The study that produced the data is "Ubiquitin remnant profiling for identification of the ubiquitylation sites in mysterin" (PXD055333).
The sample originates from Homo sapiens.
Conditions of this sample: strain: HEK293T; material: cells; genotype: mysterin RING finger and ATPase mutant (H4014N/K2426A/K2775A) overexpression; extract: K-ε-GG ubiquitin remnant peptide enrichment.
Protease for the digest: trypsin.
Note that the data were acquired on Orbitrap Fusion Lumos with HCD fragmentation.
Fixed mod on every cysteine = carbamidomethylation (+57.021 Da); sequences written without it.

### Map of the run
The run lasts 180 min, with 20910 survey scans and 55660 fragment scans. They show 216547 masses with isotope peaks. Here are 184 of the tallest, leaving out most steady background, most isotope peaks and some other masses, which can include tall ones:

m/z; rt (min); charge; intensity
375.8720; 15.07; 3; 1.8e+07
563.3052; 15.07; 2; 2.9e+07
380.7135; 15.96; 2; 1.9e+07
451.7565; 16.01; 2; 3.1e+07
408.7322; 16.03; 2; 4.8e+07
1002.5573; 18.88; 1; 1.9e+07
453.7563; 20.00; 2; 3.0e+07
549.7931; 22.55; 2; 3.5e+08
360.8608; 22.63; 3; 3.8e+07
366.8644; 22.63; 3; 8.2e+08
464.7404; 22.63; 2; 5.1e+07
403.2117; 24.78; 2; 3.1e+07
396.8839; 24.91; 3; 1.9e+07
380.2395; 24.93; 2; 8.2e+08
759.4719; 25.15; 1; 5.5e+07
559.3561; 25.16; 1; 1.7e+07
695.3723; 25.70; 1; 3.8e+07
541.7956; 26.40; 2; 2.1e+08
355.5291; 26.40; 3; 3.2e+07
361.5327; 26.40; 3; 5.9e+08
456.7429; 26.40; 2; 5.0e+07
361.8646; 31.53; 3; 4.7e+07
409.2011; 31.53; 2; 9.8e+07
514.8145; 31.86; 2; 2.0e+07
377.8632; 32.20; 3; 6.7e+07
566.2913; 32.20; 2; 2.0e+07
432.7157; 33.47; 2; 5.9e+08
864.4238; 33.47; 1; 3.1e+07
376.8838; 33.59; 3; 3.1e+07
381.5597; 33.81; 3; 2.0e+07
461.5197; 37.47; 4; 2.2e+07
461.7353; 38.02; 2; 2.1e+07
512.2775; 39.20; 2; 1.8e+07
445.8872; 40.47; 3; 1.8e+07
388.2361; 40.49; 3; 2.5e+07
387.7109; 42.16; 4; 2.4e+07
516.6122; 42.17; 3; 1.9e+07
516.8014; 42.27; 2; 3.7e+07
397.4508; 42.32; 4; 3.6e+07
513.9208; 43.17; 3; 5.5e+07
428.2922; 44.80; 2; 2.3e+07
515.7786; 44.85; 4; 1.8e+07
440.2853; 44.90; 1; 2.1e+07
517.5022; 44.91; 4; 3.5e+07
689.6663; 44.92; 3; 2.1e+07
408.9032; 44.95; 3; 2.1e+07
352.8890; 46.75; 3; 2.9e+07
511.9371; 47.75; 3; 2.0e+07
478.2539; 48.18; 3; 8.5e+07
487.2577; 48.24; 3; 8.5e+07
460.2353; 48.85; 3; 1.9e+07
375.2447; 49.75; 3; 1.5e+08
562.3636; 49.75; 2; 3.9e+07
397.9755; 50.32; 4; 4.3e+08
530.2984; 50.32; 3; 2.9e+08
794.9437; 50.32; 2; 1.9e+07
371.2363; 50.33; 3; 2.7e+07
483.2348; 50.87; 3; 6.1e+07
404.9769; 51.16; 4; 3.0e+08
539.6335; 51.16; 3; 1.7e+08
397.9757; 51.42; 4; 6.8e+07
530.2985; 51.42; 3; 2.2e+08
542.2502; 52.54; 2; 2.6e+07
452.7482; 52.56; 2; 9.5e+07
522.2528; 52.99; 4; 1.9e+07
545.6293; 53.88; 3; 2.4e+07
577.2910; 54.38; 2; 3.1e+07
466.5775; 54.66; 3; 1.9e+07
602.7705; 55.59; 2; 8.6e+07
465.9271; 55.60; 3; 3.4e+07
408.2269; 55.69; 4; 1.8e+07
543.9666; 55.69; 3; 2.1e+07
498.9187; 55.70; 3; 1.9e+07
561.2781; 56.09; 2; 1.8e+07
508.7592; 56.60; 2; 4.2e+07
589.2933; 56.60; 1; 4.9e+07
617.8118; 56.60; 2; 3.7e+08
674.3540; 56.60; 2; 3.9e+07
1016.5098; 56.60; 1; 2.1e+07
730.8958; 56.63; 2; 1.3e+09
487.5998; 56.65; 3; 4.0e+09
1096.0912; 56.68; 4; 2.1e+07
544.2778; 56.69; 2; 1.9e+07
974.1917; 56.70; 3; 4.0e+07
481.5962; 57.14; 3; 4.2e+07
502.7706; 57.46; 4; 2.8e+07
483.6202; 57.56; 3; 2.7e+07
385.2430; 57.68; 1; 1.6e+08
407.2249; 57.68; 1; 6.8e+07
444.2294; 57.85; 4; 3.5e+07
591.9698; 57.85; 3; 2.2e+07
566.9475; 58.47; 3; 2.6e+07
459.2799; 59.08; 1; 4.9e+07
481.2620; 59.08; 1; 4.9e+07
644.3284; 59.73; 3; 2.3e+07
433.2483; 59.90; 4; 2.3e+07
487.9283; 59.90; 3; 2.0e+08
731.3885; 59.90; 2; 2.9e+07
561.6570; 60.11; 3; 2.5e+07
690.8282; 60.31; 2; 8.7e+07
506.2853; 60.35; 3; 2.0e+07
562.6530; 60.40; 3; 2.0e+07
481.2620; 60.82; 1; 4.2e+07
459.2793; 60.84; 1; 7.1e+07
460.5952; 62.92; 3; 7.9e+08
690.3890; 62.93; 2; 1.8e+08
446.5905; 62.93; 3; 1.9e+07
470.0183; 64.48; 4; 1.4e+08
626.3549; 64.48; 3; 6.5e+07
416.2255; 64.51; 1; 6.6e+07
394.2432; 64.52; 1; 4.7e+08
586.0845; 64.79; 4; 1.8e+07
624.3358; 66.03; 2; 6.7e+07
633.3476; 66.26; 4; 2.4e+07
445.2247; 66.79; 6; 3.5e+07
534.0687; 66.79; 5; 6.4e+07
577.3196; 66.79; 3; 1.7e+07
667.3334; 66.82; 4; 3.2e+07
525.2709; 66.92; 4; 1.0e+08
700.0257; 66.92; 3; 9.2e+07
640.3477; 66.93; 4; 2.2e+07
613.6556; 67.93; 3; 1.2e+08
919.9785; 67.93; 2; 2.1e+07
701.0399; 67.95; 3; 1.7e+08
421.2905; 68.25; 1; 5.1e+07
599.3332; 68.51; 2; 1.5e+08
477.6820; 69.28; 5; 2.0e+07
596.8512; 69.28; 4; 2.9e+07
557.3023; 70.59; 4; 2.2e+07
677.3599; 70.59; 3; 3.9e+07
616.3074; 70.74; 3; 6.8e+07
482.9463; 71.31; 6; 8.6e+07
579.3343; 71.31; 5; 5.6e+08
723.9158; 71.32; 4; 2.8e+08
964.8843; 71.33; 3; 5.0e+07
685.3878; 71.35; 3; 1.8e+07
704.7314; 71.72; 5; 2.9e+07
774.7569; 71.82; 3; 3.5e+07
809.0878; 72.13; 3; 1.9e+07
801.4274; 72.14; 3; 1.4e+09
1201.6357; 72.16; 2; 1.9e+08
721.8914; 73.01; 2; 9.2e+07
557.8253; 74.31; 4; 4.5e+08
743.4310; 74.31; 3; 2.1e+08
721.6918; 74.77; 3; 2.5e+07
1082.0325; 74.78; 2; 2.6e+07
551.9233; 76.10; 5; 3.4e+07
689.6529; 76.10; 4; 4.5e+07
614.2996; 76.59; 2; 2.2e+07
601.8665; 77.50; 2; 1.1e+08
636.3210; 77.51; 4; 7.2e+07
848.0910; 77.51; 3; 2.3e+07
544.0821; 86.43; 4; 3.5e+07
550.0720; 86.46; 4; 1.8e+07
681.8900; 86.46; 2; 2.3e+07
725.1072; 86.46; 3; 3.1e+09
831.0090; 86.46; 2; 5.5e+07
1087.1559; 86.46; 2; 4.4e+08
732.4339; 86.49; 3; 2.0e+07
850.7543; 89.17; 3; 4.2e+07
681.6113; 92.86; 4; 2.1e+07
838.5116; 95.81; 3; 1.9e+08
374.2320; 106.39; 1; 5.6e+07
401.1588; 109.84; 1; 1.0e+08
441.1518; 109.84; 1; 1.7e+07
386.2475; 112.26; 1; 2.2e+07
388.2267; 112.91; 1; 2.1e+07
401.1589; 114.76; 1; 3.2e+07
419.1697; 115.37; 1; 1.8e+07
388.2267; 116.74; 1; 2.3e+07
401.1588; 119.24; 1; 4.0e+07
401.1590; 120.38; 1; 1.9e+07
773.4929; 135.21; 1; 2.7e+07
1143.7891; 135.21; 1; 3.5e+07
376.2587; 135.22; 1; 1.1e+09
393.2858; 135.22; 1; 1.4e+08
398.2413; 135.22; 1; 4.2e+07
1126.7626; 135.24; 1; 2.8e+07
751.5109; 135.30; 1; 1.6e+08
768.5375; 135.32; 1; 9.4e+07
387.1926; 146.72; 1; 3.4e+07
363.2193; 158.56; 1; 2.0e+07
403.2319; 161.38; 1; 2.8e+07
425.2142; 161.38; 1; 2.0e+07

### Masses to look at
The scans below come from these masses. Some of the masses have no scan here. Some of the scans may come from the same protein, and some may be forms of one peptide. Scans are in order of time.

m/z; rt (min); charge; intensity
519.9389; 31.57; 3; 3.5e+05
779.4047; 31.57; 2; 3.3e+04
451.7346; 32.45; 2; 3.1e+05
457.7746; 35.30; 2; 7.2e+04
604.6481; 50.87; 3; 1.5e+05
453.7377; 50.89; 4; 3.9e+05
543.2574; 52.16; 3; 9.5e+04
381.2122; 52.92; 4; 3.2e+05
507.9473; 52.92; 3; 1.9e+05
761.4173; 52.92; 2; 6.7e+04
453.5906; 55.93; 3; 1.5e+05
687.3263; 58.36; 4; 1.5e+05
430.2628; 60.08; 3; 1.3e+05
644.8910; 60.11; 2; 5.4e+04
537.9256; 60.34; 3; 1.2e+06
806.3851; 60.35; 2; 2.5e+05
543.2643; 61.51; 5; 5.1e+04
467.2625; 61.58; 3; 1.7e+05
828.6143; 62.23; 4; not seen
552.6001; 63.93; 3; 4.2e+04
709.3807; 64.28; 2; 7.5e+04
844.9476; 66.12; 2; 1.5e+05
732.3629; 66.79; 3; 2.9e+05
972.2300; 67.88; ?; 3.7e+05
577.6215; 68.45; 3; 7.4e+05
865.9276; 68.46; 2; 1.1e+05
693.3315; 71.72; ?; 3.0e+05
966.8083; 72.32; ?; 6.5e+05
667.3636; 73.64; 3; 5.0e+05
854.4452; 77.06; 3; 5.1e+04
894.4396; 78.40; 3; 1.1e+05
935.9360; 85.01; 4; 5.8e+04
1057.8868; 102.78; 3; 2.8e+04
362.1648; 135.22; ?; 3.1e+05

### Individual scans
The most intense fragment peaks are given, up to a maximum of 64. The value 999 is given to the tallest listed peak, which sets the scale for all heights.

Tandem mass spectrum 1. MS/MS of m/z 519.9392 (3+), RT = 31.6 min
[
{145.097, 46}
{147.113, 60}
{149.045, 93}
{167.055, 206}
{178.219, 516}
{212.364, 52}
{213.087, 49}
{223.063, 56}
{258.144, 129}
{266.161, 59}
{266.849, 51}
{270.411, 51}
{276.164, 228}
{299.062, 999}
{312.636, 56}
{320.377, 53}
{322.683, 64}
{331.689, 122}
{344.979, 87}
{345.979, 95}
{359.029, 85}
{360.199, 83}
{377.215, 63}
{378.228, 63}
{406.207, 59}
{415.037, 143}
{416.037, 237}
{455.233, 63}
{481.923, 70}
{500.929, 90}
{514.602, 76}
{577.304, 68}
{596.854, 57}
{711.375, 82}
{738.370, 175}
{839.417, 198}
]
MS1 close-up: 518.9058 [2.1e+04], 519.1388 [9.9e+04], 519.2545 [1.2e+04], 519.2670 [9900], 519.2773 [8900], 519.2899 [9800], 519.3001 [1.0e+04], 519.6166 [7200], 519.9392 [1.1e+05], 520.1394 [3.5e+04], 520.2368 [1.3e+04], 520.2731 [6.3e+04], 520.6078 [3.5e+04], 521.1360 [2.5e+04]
Best hit: HKNPK[GG]TGIYEEK (confidence 0.90)
Annotated peaks:
- y1, 147.113
- y2-H2O, 258.144
- b2, 266.161
- b5++, 360.199
- b9++, 577.304
- y6, 738.370
- y7, 839.417

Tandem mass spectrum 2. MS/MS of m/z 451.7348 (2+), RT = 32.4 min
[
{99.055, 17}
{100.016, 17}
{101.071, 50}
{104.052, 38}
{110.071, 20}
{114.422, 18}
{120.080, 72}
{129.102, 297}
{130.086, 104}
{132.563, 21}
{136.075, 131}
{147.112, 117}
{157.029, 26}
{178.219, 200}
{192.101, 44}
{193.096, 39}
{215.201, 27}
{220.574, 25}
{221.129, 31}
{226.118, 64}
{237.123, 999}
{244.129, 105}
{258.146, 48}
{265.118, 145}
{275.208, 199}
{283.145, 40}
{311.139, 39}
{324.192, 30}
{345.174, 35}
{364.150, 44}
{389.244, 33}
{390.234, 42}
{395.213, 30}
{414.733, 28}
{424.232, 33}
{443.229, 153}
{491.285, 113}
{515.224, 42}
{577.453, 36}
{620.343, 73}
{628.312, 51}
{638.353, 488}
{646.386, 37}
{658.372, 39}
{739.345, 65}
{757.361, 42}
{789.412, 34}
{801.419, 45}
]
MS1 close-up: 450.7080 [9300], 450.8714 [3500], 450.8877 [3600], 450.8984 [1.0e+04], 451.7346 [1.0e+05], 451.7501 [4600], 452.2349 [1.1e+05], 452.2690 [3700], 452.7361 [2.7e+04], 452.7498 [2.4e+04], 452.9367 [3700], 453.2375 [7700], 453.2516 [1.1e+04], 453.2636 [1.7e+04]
Best hit: TYFTDKK (confidence 0.99)
Annotated peaks:
- F immonium, 120.080
- y1-H2O, 129.102
- y1-NH3, 130.086
- Y immonium, 136.075
- y1, 147.112
- a2, 237.123
- DK internal, 244.129
- b2, 265.118
- y2, 275.208
- YF-CO internal, 283.145
- YF internal, 311.139
- TDK internal, 345.174
- FTD internal, 364.150
- y3, 390.234
- p-NH3++, 443.229
- y4, 491.285
- y5-H2O, 620.343
- y5, 638.353
- y6, 801.419

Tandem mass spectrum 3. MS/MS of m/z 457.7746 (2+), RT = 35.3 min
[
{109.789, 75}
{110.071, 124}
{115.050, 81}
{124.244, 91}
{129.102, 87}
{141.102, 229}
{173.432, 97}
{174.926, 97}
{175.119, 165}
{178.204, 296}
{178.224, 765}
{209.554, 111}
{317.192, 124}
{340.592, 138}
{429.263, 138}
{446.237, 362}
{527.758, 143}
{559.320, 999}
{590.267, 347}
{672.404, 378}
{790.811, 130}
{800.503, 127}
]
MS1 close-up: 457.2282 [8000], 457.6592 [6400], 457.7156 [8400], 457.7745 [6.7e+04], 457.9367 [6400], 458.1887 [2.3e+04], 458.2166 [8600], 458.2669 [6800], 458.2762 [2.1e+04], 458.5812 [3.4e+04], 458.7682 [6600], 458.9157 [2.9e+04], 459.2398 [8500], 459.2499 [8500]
Best hit: K[GG]LLEAAR (confidence 0.98)
Annotated peaks:
- y1, 175.119
- y3, 317.192
- y4, 446.237
- y5, 559.320
- y6, 672.404

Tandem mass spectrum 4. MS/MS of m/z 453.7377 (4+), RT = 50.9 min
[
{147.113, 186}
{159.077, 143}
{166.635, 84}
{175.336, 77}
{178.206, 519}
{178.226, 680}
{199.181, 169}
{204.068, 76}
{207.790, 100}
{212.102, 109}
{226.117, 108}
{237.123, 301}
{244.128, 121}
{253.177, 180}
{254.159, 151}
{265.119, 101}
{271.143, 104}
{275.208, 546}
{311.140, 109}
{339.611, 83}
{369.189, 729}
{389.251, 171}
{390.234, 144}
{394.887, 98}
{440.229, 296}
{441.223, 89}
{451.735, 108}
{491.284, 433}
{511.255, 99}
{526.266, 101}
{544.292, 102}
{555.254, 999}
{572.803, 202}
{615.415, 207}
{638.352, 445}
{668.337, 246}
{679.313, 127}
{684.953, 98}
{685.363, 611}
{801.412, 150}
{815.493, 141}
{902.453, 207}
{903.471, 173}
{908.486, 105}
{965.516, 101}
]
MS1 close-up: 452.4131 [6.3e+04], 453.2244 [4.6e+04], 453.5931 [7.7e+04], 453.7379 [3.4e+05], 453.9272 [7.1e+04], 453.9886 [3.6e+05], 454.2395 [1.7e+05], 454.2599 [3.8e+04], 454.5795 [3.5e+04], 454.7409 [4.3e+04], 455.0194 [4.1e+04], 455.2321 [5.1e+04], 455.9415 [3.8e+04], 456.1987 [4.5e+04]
Relative to scan 2, this peptide measures about 909.47 Da heavier. Shared peaks include that scan's y1, y2, y3, y4, y5 and y6.
Best hit: RPDADLK[GG]TYFTDKK (confidence 0.99)
Annotated peaks:
- y1, 147.113
- b4-NH3++, 212.102
- TY-CO internal, 237.123
- DK internal, 244.128
- b2, 254.159
- TY internal, 265.119
- y2, 275.208
- YF internal, 311.140
- b3, 369.189
- y3, 390.234
- b4, 440.229
- b10+++, 441.223
- y7++, 451.735
- y4, 491.284
- b5, 555.254
- y8++, 572.803
- y5, 638.352
- b6, 668.337
- y6, 801.412
- y7, 902.453

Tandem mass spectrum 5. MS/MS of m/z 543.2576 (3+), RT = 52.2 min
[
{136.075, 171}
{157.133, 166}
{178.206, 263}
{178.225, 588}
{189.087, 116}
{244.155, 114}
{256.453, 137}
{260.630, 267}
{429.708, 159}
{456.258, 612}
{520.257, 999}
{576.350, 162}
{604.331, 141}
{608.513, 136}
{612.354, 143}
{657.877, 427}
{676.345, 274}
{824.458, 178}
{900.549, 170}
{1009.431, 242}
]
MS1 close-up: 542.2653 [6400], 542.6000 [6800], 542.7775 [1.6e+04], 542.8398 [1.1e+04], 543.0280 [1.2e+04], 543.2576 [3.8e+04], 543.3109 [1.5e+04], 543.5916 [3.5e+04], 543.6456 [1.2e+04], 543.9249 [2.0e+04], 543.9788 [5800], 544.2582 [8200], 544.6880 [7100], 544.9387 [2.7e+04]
Best hit: SEGK[GG]SMFAGVPTM[Oxidation]R (confidence 0.60)
Annotated peaks:
- a2, 189.087
- y4++, 260.630
- y4-CH4SO, 456.258
- y4, 520.257
- y6, 676.345
- b9, 1009.431

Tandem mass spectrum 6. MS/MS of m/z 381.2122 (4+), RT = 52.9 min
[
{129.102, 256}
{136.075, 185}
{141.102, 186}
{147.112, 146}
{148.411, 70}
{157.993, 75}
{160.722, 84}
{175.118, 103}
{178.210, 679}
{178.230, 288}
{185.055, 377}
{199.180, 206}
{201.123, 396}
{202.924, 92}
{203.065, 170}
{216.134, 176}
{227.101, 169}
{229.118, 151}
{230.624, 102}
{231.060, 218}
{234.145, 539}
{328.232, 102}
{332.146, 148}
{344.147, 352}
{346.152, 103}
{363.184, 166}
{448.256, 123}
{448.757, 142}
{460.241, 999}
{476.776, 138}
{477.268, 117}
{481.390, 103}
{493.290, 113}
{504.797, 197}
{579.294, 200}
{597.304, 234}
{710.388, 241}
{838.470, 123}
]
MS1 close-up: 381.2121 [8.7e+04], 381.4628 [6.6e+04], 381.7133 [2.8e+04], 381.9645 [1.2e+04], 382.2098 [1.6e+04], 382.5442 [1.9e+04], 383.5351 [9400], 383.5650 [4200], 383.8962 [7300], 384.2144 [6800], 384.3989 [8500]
Best hit: IDDLIK[GG]LHPESK (confidence 0.99)
Annotated peaks:
- y1-H2O, 129.102
- y1, 147.112
- a2, 201.123
- DD-CO internal, 203.065
- y2-H2O, 216.134
- PE internal, 227.101
- b2, 229.118
- y4++, 230.624
- DD internal, 231.060
- y2, 234.145
- b3, 344.147
- y3, 363.184
- y4, 460.241
- K[GG]LH internal, 493.290
- y5-H2O, 579.294
- y5, 597.304
- y6, 710.388

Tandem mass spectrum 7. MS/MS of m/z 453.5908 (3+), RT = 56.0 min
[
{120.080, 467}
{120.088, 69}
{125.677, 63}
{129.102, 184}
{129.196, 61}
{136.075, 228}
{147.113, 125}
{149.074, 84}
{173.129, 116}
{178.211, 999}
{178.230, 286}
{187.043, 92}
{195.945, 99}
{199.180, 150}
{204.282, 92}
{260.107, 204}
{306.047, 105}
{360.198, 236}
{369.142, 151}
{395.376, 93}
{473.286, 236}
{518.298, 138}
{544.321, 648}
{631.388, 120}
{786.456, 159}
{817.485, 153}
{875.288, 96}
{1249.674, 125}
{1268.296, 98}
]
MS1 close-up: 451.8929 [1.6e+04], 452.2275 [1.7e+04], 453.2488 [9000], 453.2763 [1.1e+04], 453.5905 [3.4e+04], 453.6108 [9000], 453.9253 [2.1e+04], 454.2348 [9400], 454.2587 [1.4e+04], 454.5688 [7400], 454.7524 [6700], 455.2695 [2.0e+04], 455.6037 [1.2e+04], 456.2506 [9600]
Best hit: MQLTVK[GG]ALQGR (confidence 0.99)
Annotated peaks:
- b2, 260.107
- y3, 360.198
- y4, 473.286
- y5, 544.321
- y6, 786.456

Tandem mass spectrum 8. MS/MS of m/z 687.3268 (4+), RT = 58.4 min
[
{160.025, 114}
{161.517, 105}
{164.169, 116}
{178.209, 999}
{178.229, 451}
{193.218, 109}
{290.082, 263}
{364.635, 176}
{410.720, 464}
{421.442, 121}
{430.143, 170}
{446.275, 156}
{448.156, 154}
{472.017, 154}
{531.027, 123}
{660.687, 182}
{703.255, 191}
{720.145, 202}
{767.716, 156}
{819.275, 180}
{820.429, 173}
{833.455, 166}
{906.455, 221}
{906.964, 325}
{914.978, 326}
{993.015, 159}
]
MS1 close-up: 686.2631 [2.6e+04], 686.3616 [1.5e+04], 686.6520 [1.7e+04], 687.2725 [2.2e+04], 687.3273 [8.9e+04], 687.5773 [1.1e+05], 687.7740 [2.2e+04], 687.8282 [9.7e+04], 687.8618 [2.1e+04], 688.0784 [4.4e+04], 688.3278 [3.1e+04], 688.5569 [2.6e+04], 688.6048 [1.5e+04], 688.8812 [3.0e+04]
Best hit: CESAPGCGVWQRPVIDNPNYK[GG]GK (confidence 0.80) / CESAPGCGVWQRPVIDNPNYKGK[GG] (confidence 0.05)
Annotated peaks under the best match:
- b2, 290.082
- y6++, 410.720
- b4-H2O, 430.143
- y3, 446.275
- b4, 448.156
- b8, 819.275
- y6, 820.429
- y14-NH3++, 906.455
- y14-NH3++ isotope, 906.964
- y14++, 914.978
- y16++, 993.015

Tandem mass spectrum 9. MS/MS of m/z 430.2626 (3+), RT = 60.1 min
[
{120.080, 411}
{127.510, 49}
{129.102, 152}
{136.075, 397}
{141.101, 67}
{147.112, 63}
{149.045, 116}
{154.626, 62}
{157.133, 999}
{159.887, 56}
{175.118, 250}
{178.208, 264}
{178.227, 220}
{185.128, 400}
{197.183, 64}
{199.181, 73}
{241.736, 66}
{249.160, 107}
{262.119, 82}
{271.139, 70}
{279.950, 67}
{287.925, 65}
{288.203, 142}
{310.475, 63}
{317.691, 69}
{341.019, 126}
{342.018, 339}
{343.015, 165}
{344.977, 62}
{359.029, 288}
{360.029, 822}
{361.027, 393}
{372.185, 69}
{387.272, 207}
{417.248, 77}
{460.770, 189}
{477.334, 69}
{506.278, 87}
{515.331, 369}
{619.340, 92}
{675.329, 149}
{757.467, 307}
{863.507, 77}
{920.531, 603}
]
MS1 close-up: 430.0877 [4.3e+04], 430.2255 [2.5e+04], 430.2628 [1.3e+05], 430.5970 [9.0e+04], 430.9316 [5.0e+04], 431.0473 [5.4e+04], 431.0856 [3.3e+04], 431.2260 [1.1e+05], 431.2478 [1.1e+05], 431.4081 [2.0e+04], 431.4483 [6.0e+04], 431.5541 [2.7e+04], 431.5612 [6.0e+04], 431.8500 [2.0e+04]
Best hit: ALAIYK[GG]QVLR (confidence 0.99)
Annotated peaks:
- Y immonium, 136.075
- a2, 157.133
- y1, 175.118
- b2, 185.128
- y2, 288.203
- y3, 387.272
- y6++, 460.770
- y4, 515.331
- y5, 757.467
- y6, 920.531

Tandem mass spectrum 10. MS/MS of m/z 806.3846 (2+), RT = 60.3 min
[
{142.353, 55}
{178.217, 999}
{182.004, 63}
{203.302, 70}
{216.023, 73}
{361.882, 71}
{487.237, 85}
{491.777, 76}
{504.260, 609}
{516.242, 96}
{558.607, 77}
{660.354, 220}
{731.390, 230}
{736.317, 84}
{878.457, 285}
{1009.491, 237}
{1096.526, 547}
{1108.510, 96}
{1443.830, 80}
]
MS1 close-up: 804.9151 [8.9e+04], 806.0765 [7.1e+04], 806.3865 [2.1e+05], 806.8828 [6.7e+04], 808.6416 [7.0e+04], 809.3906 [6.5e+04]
Best hit: SEGK[GG]SMFAGVPTMR (confidence 0.90)
Annotated peaks:
- y4-NH3, 487.237
- y4, 504.260
- b4, 516.242
- y6, 660.354
- y7, 731.390
- y8, 878.457
- y9, 1009.491
- y10, 1096.526
- b10, 1108.510

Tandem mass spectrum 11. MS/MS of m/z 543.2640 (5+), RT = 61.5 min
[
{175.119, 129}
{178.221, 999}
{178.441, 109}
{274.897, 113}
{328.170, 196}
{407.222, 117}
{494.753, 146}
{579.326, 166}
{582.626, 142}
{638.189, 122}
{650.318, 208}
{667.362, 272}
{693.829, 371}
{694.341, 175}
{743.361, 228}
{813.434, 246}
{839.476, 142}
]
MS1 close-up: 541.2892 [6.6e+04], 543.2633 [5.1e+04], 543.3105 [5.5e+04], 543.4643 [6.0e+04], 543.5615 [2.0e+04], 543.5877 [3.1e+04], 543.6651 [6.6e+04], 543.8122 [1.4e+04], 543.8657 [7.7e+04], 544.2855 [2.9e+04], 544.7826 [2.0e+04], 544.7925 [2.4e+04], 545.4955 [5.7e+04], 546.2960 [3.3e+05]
Best hit: VYMGHGGK[GG]PWVSDFSHPHYLAGR (confidence 0.90)
Annotated peaks:
- y1, 175.119
- y7++, 407.222
- y5, 579.326
- y11++, 650.318
- y12++, 693.829
- y13++, 743.361
- y7, 813.434

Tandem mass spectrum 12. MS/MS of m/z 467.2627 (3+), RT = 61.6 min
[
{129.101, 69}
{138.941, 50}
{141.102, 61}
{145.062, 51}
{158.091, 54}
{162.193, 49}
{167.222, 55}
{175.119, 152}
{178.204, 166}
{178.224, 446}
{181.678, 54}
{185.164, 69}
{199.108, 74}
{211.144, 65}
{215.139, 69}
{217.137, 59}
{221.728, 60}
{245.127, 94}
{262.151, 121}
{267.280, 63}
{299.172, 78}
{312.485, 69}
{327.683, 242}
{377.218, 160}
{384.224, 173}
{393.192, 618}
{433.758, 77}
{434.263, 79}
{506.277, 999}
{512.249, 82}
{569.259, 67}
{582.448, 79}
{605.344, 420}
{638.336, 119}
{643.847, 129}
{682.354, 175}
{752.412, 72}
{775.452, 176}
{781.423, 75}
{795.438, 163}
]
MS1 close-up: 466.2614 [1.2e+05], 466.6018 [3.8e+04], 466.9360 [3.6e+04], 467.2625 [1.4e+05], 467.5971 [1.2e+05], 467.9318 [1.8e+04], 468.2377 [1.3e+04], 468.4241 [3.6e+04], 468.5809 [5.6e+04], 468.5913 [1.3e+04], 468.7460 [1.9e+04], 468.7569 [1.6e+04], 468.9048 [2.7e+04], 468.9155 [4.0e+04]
Best hit: LPGDK[GG]GLVLMSR (confidence 0.99)
Annotated peaks:
- y1-NH3, 158.091
- y1, 175.119
- b2, 211.144
- y2-NH3, 245.127
- y2, 262.151
- y3, 393.192
- y4, 506.277
- PGDK[GG] internal, 512.249
- y5, 605.344
- y11++, 643.847
- b6, 682.354
- y7, 775.452
- b7, 795.438

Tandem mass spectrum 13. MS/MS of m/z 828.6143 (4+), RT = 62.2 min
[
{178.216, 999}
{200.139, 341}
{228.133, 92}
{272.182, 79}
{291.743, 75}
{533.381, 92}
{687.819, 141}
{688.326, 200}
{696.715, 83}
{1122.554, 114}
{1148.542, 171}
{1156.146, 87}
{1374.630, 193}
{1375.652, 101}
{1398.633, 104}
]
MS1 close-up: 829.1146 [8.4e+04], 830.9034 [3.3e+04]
Best hit: NICEGGEEMDNKFGVEQPEGDEDLTK[GG]EK (confidence 0.55)
Annotated peaks:
- a2, 200.139
- b2, 228.133
- y11++, 687.819
- y17+++, 688.326
- y9, 1148.542
- y11, 1374.630

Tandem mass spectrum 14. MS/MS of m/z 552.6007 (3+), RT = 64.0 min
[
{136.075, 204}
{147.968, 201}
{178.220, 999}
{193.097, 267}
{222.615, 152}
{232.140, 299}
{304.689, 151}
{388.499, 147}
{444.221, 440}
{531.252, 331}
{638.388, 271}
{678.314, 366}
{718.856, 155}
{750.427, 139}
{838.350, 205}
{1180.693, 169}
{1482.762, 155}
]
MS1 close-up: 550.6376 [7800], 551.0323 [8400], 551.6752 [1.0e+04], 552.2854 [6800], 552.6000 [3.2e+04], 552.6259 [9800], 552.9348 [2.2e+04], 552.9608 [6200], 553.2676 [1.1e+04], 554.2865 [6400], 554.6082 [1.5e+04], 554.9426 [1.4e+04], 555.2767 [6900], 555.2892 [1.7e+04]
Best hit: GYIK[GG]ELCFSPDGR (confidence 0.90)
Annotated peaks:
- Y immonium, 136.075
- a2, 193.097
- y4++, 222.615
- y2, 232.140
- y4, 444.221
- y5, 531.252
- y6, 678.314
- y7, 838.350

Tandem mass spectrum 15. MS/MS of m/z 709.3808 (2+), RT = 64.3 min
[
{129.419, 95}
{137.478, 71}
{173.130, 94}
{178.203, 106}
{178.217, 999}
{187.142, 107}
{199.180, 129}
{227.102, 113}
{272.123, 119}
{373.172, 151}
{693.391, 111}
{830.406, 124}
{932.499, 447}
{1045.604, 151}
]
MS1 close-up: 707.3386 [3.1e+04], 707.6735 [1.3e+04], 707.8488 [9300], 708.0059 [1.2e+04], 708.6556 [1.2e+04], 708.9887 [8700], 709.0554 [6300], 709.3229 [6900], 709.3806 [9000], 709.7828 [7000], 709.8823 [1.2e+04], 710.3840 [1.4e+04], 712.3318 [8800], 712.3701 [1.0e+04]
Best hit: GDVTITNDGATILK (confidence 0.60)
Annotated peaks:
- b3, 272.123
- b4, 373.172
- y9, 932.499
- y10, 1045.604

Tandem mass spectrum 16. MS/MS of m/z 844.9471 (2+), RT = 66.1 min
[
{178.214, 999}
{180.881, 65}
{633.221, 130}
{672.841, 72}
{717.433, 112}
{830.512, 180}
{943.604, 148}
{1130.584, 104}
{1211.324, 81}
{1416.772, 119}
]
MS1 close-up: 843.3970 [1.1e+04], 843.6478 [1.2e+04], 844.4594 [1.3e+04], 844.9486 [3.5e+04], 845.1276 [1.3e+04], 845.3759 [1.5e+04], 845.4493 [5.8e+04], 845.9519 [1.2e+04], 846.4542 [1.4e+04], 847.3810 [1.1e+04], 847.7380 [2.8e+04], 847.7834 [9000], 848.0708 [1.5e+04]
Best hit: ICDDELILIK[GG]NTK (confidence 0.80) / ICDDELILIKNTK[GG] (confidence 0.10)
Annotated peaks under the best match:
- b5, 633.221
- y5, 717.433
- y6, 830.512
- y7, 943.604

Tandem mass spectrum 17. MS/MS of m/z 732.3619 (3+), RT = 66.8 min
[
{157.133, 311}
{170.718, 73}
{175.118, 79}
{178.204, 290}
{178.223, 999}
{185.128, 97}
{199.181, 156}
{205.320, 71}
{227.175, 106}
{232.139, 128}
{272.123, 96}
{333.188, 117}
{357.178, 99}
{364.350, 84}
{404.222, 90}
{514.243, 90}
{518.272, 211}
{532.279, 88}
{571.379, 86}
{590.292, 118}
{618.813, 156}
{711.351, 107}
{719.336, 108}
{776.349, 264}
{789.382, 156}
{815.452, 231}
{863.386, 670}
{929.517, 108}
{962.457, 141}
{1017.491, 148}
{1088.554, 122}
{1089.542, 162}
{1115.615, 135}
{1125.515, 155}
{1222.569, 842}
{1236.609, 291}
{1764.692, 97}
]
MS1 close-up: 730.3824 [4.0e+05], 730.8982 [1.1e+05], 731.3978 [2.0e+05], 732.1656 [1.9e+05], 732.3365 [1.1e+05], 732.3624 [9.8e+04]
Best hit: AIGDVFQK[GG]PYVSGEADAASR (confidence 0.99)
Annotated peaks:
- a2, 157.133
- y1, 175.118
- b2, 185.128
- GDV internal, 272.123
- y3, 333.188
- b4, 357.178
- y4, 404.222
- FQK[GG] internal, 518.272
- y6, 590.292
- y7, 719.336
- y8, 776.349
- y9, 863.386
- y10, 962.457
- y11, 1125.515
- y12, 1222.569

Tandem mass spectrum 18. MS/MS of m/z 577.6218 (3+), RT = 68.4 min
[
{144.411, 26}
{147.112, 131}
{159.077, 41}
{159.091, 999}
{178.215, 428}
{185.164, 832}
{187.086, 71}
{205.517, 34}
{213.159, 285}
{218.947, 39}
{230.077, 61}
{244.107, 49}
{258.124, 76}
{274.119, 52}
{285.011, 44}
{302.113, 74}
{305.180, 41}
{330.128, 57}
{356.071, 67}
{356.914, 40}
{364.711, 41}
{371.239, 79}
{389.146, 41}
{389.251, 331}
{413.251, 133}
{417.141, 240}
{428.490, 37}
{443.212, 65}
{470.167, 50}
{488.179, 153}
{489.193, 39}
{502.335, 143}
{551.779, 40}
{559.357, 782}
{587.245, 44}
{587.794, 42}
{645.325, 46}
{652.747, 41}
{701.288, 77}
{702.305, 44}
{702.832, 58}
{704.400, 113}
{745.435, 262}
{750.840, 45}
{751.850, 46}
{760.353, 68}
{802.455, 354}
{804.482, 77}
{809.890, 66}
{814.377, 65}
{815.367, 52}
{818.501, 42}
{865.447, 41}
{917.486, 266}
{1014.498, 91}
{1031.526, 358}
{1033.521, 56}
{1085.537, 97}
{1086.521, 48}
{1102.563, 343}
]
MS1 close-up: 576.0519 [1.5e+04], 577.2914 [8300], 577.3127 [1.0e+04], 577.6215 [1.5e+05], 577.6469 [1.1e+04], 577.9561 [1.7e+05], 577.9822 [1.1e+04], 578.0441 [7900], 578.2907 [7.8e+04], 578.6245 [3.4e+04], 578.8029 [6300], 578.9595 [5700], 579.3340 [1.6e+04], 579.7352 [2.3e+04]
Best hit: IVDDWANDGWGLK[GG]K (confidence 0.99)
Annotated peaks:
- y1, 147.112
- W immonium, 159.091
- a2, 185.164
- b2, 213.159
- ND internal, 230.077
- GW internal, 244.107
- WA internal, 258.124
- DW-CO internal, 274.119
- DW internal, 302.113
- VDD internal, 330.128
- y5-NH3++, 364.711
- y2-H2O, 371.239
- y2, 389.251
- GLK[GG] internal, 413.251
- DDW internal, 417.141
- b4, 443.212
- DDWA internal, 488.179
- y3, 502.335
- y9++, 551.779
- y4, 559.357
- y5, 745.435
- y12-H2O++, 750.840
- y6, 802.455
- b7, 814.377
- y7, 917.486
- y8-NH3, 1014.498
- y8, 1031.526
- y9-NH3, 1085.537
- y9, 1102.563

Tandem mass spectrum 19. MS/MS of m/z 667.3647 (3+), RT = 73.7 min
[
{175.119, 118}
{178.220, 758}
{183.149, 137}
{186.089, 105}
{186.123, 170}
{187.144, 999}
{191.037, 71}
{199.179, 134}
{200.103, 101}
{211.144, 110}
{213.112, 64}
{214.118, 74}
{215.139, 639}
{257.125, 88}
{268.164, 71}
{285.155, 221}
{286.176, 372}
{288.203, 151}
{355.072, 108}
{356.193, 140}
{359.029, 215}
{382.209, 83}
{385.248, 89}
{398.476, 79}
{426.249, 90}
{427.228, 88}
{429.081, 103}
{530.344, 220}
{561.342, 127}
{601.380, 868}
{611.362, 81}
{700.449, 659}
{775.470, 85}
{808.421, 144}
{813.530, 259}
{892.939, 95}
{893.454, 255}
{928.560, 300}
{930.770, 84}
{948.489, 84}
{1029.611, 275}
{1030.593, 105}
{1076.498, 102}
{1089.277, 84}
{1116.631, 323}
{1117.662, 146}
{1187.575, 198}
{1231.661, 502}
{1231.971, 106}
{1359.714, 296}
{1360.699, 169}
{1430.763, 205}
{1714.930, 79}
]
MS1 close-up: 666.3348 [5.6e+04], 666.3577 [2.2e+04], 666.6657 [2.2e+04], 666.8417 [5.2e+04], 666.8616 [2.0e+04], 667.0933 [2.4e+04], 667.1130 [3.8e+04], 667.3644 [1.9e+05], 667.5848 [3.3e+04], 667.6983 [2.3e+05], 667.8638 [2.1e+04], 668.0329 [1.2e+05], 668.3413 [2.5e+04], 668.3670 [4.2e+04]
Best hit: TLAVNAAQDSTDLVAK[GG]LR (confidence 0.99)
Annotated peaks:
- y1, 175.119
- NA internal, 186.089
- VN-CO internal, 186.123
- a2, 187.144
- AQ internal, 200.103
- VN internal, 214.118
- b2, 215.139
- NAA internal, 257.125
- b3-H2O, 268.164
- AVN internal, 285.155
- b3, 286.176
- y2, 288.203
- AVNA internal, 356.193
- b4, 385.248
- y3, 530.344
- y4, 601.380
- y5, 700.449
- y14++, 808.421
- y6, 813.530
- y7, 928.560
- y8, 1029.611
- y9, 1116.631
- b12, 1187.575
- y10, 1231.661
- y11, 1359.714
- y12, 1430.763
- y15, 1714.930

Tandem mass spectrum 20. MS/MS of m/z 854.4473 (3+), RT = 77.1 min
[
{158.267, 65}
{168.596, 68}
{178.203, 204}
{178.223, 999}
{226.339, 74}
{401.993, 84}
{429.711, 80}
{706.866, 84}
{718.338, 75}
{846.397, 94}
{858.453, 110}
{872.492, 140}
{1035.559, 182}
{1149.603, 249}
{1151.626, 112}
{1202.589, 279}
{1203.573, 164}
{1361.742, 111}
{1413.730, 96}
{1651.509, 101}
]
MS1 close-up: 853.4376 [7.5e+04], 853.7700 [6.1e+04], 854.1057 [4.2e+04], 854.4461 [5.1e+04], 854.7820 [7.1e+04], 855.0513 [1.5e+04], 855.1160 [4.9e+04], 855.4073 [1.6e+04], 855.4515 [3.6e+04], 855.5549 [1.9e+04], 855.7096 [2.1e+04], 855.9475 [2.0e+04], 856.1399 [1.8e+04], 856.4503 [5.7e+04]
Best hit: SVTRPAFLYNPLNK[GG]QIDWER (confidence 0.90)
Annotated peaks:
- y10++, 706.866
- y5, 718.338
- y6, 846.397
- b14++, 858.453
- b8, 872.492
- b9, 1035.559
- b10, 1149.603
- y8, 1202.589

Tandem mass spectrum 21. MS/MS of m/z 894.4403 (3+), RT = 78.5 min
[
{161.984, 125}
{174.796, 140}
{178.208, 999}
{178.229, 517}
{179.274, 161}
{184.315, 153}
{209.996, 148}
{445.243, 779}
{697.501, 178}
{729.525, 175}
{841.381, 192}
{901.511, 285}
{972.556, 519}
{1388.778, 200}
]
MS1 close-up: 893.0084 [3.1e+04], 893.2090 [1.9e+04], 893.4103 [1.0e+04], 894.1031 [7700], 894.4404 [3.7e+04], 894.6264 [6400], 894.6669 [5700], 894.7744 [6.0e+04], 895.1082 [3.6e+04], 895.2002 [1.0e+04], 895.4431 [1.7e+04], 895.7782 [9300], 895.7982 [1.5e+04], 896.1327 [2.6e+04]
Best hit: YGEDGLAGESVEFQNLATLK[GG]PSNK (confidence 0.60)
Annotated peaks:
- y4, 445.243
- y7, 901.511
- y8, 972.556

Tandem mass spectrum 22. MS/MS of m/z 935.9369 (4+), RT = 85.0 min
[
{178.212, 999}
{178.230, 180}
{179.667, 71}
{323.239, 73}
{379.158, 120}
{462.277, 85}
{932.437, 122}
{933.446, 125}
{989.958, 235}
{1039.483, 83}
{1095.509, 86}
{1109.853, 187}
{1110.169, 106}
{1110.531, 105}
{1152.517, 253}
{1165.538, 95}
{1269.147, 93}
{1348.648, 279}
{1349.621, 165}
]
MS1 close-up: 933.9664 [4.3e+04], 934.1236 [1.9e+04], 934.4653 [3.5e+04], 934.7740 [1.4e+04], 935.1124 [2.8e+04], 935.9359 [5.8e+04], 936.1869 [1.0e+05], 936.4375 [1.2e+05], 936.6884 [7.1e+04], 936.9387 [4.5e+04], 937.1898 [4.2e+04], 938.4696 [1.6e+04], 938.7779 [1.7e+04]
Best hit: EPTSPPFRPCPEPDEK[GG]LWDPVGYYYSDGSLK (confidence 0.60)
Annotated peaks:
- y8, 932.437
- y8 isotope, 933.446
- b16++, 989.958
- y9, 1095.509
- y10, 1152.517
- y12, 1348.648

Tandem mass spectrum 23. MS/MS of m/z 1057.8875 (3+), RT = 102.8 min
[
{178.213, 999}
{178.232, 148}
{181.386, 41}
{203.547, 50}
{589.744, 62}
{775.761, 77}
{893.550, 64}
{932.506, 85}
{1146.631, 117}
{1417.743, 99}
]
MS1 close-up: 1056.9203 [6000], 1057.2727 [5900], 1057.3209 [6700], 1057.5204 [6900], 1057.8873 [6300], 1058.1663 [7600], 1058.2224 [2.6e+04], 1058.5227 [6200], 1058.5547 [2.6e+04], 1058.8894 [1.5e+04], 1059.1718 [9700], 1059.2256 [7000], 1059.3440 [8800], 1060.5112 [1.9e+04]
Best hit: SSLGPVGLDK[GG]MLVDDIGDVTITNDGATILK (confidence 0.60)
Annotated peaks:
- y9, 932.506
- y11, 1146.631
- y14, 1417.743

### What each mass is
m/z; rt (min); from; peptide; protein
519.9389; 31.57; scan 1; HKNPK[GG]TGIYEEK; CANX
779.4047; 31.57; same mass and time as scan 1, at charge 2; HKNPK[GG]TGIYEEK; CANX
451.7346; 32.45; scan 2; TYFTDKK; CANX
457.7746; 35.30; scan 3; K[GG]LLEAAR; CTR9 (or a close relative)
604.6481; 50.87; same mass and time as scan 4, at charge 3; RPDADLK[GG]TYFTDKK; CANX
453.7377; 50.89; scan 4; RPDADLK[GG]TYFTDKK; CANX
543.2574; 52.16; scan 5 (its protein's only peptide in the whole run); SEGK[GG]SMFAGVPTM[Oxidation]R (uncertain); SURF4, if the peptide is right (rests on one peptide)
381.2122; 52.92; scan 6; IDDLIK[GG]LHPESK; TCP1
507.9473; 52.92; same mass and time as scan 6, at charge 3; IDDLIK[GG]LHPESK; TCP1
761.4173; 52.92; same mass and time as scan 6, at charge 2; IDDLIK[GG]LHPESK; TCP1
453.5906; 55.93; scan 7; MQLTVK[GG]ALQGR; UBL4A
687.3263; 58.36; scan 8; CESAPGCGVWQRPVIDNPNYK[GG]GK (site uncertain); CANX
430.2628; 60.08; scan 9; ALAIYK[GG]QVLR; CTR9
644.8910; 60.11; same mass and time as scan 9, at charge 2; ALAIYK[GG]QVLR; CTR9
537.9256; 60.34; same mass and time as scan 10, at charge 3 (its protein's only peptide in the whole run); SEGK[GG]SMFAGVPTMR; SURF4 (rests on one peptide)
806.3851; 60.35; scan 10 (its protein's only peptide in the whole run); SEGK[GG]SMFAGVPTMR; SURF4 (rests on one peptide)
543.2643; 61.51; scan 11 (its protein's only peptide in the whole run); VYMGHGGK[GG]PWVSDFSHPHYLAGR; CNDP2 (rests on one peptide)
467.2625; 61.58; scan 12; LPGDK[GG]GLVLMSR; CANX
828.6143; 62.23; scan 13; NICEGGEEMDNKFGVEQPEGDEDLTK[GG]EK (uncertain); POLR2A, if the peptide is right
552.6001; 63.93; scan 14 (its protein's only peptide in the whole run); GYIK[GG]ELCFSPDGR; DCAF10 (rests on one peptide)
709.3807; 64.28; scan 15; GDVTITNDGATILK (uncertain); TCP1 (or a close relative), if the peptide is right
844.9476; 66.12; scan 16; ICDDELILIK[GG]NTK (site uncertain); TCP1
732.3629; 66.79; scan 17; AIGDVFQK[GG]PYVSGEADAASR; PPM1F
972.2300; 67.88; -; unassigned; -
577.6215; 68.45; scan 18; IVDDWANDGWGLK[GG]K; CANX
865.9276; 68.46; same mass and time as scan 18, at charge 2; IVDDWANDGWGLK[GG]K; CANX
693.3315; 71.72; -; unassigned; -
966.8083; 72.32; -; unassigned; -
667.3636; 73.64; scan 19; TLAVNAAQDSTDLVAK[GG]LR; TCP1
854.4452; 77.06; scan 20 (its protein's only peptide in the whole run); SVTRPAFLYNPLNK[GG]QIDWER; C1orf52 (rests on one peptide)
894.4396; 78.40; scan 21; YGEDGLAGESVEFQNLATLK[GG]PSNK (uncertain); POLR2A, if the peptide is right
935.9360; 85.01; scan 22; EPTSPPFRPCPEPDEK[GG]LWDPVGYYYSDGSLK (uncertain); SEMA4C, if the peptide is right
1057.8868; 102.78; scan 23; SSLGPVGLDK[GG]MLVDDIGDVTITNDGATILK (uncertain); TCP1, if the peptide is right
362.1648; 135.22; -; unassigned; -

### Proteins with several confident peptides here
- Scans 1, 2, 4, 8, 12 and 18: 6 peptides of Calnexin (CANX, P27824). These scans cover residues 114-125, 206-217, 221-234, 360-382 and 446-459 of its 592 residues.
- Scans 3 and 9: 2 peptides of RNA polymerase-associated protein CTR9 homolog (CTR9, Q6PD62). These scans cover residues 62-68 and 632-641 of its 1173 residues. 1 of the peptides could also come from a close relative.
- Scans 6, 16 and 19: 3 peptides of T-complex protein 1 subunit alpha (TCP1, P17987). These scans cover residues 356-368, 451-468 and 527-538 of its 556 residues. Scans 15 and 23 may belong here too.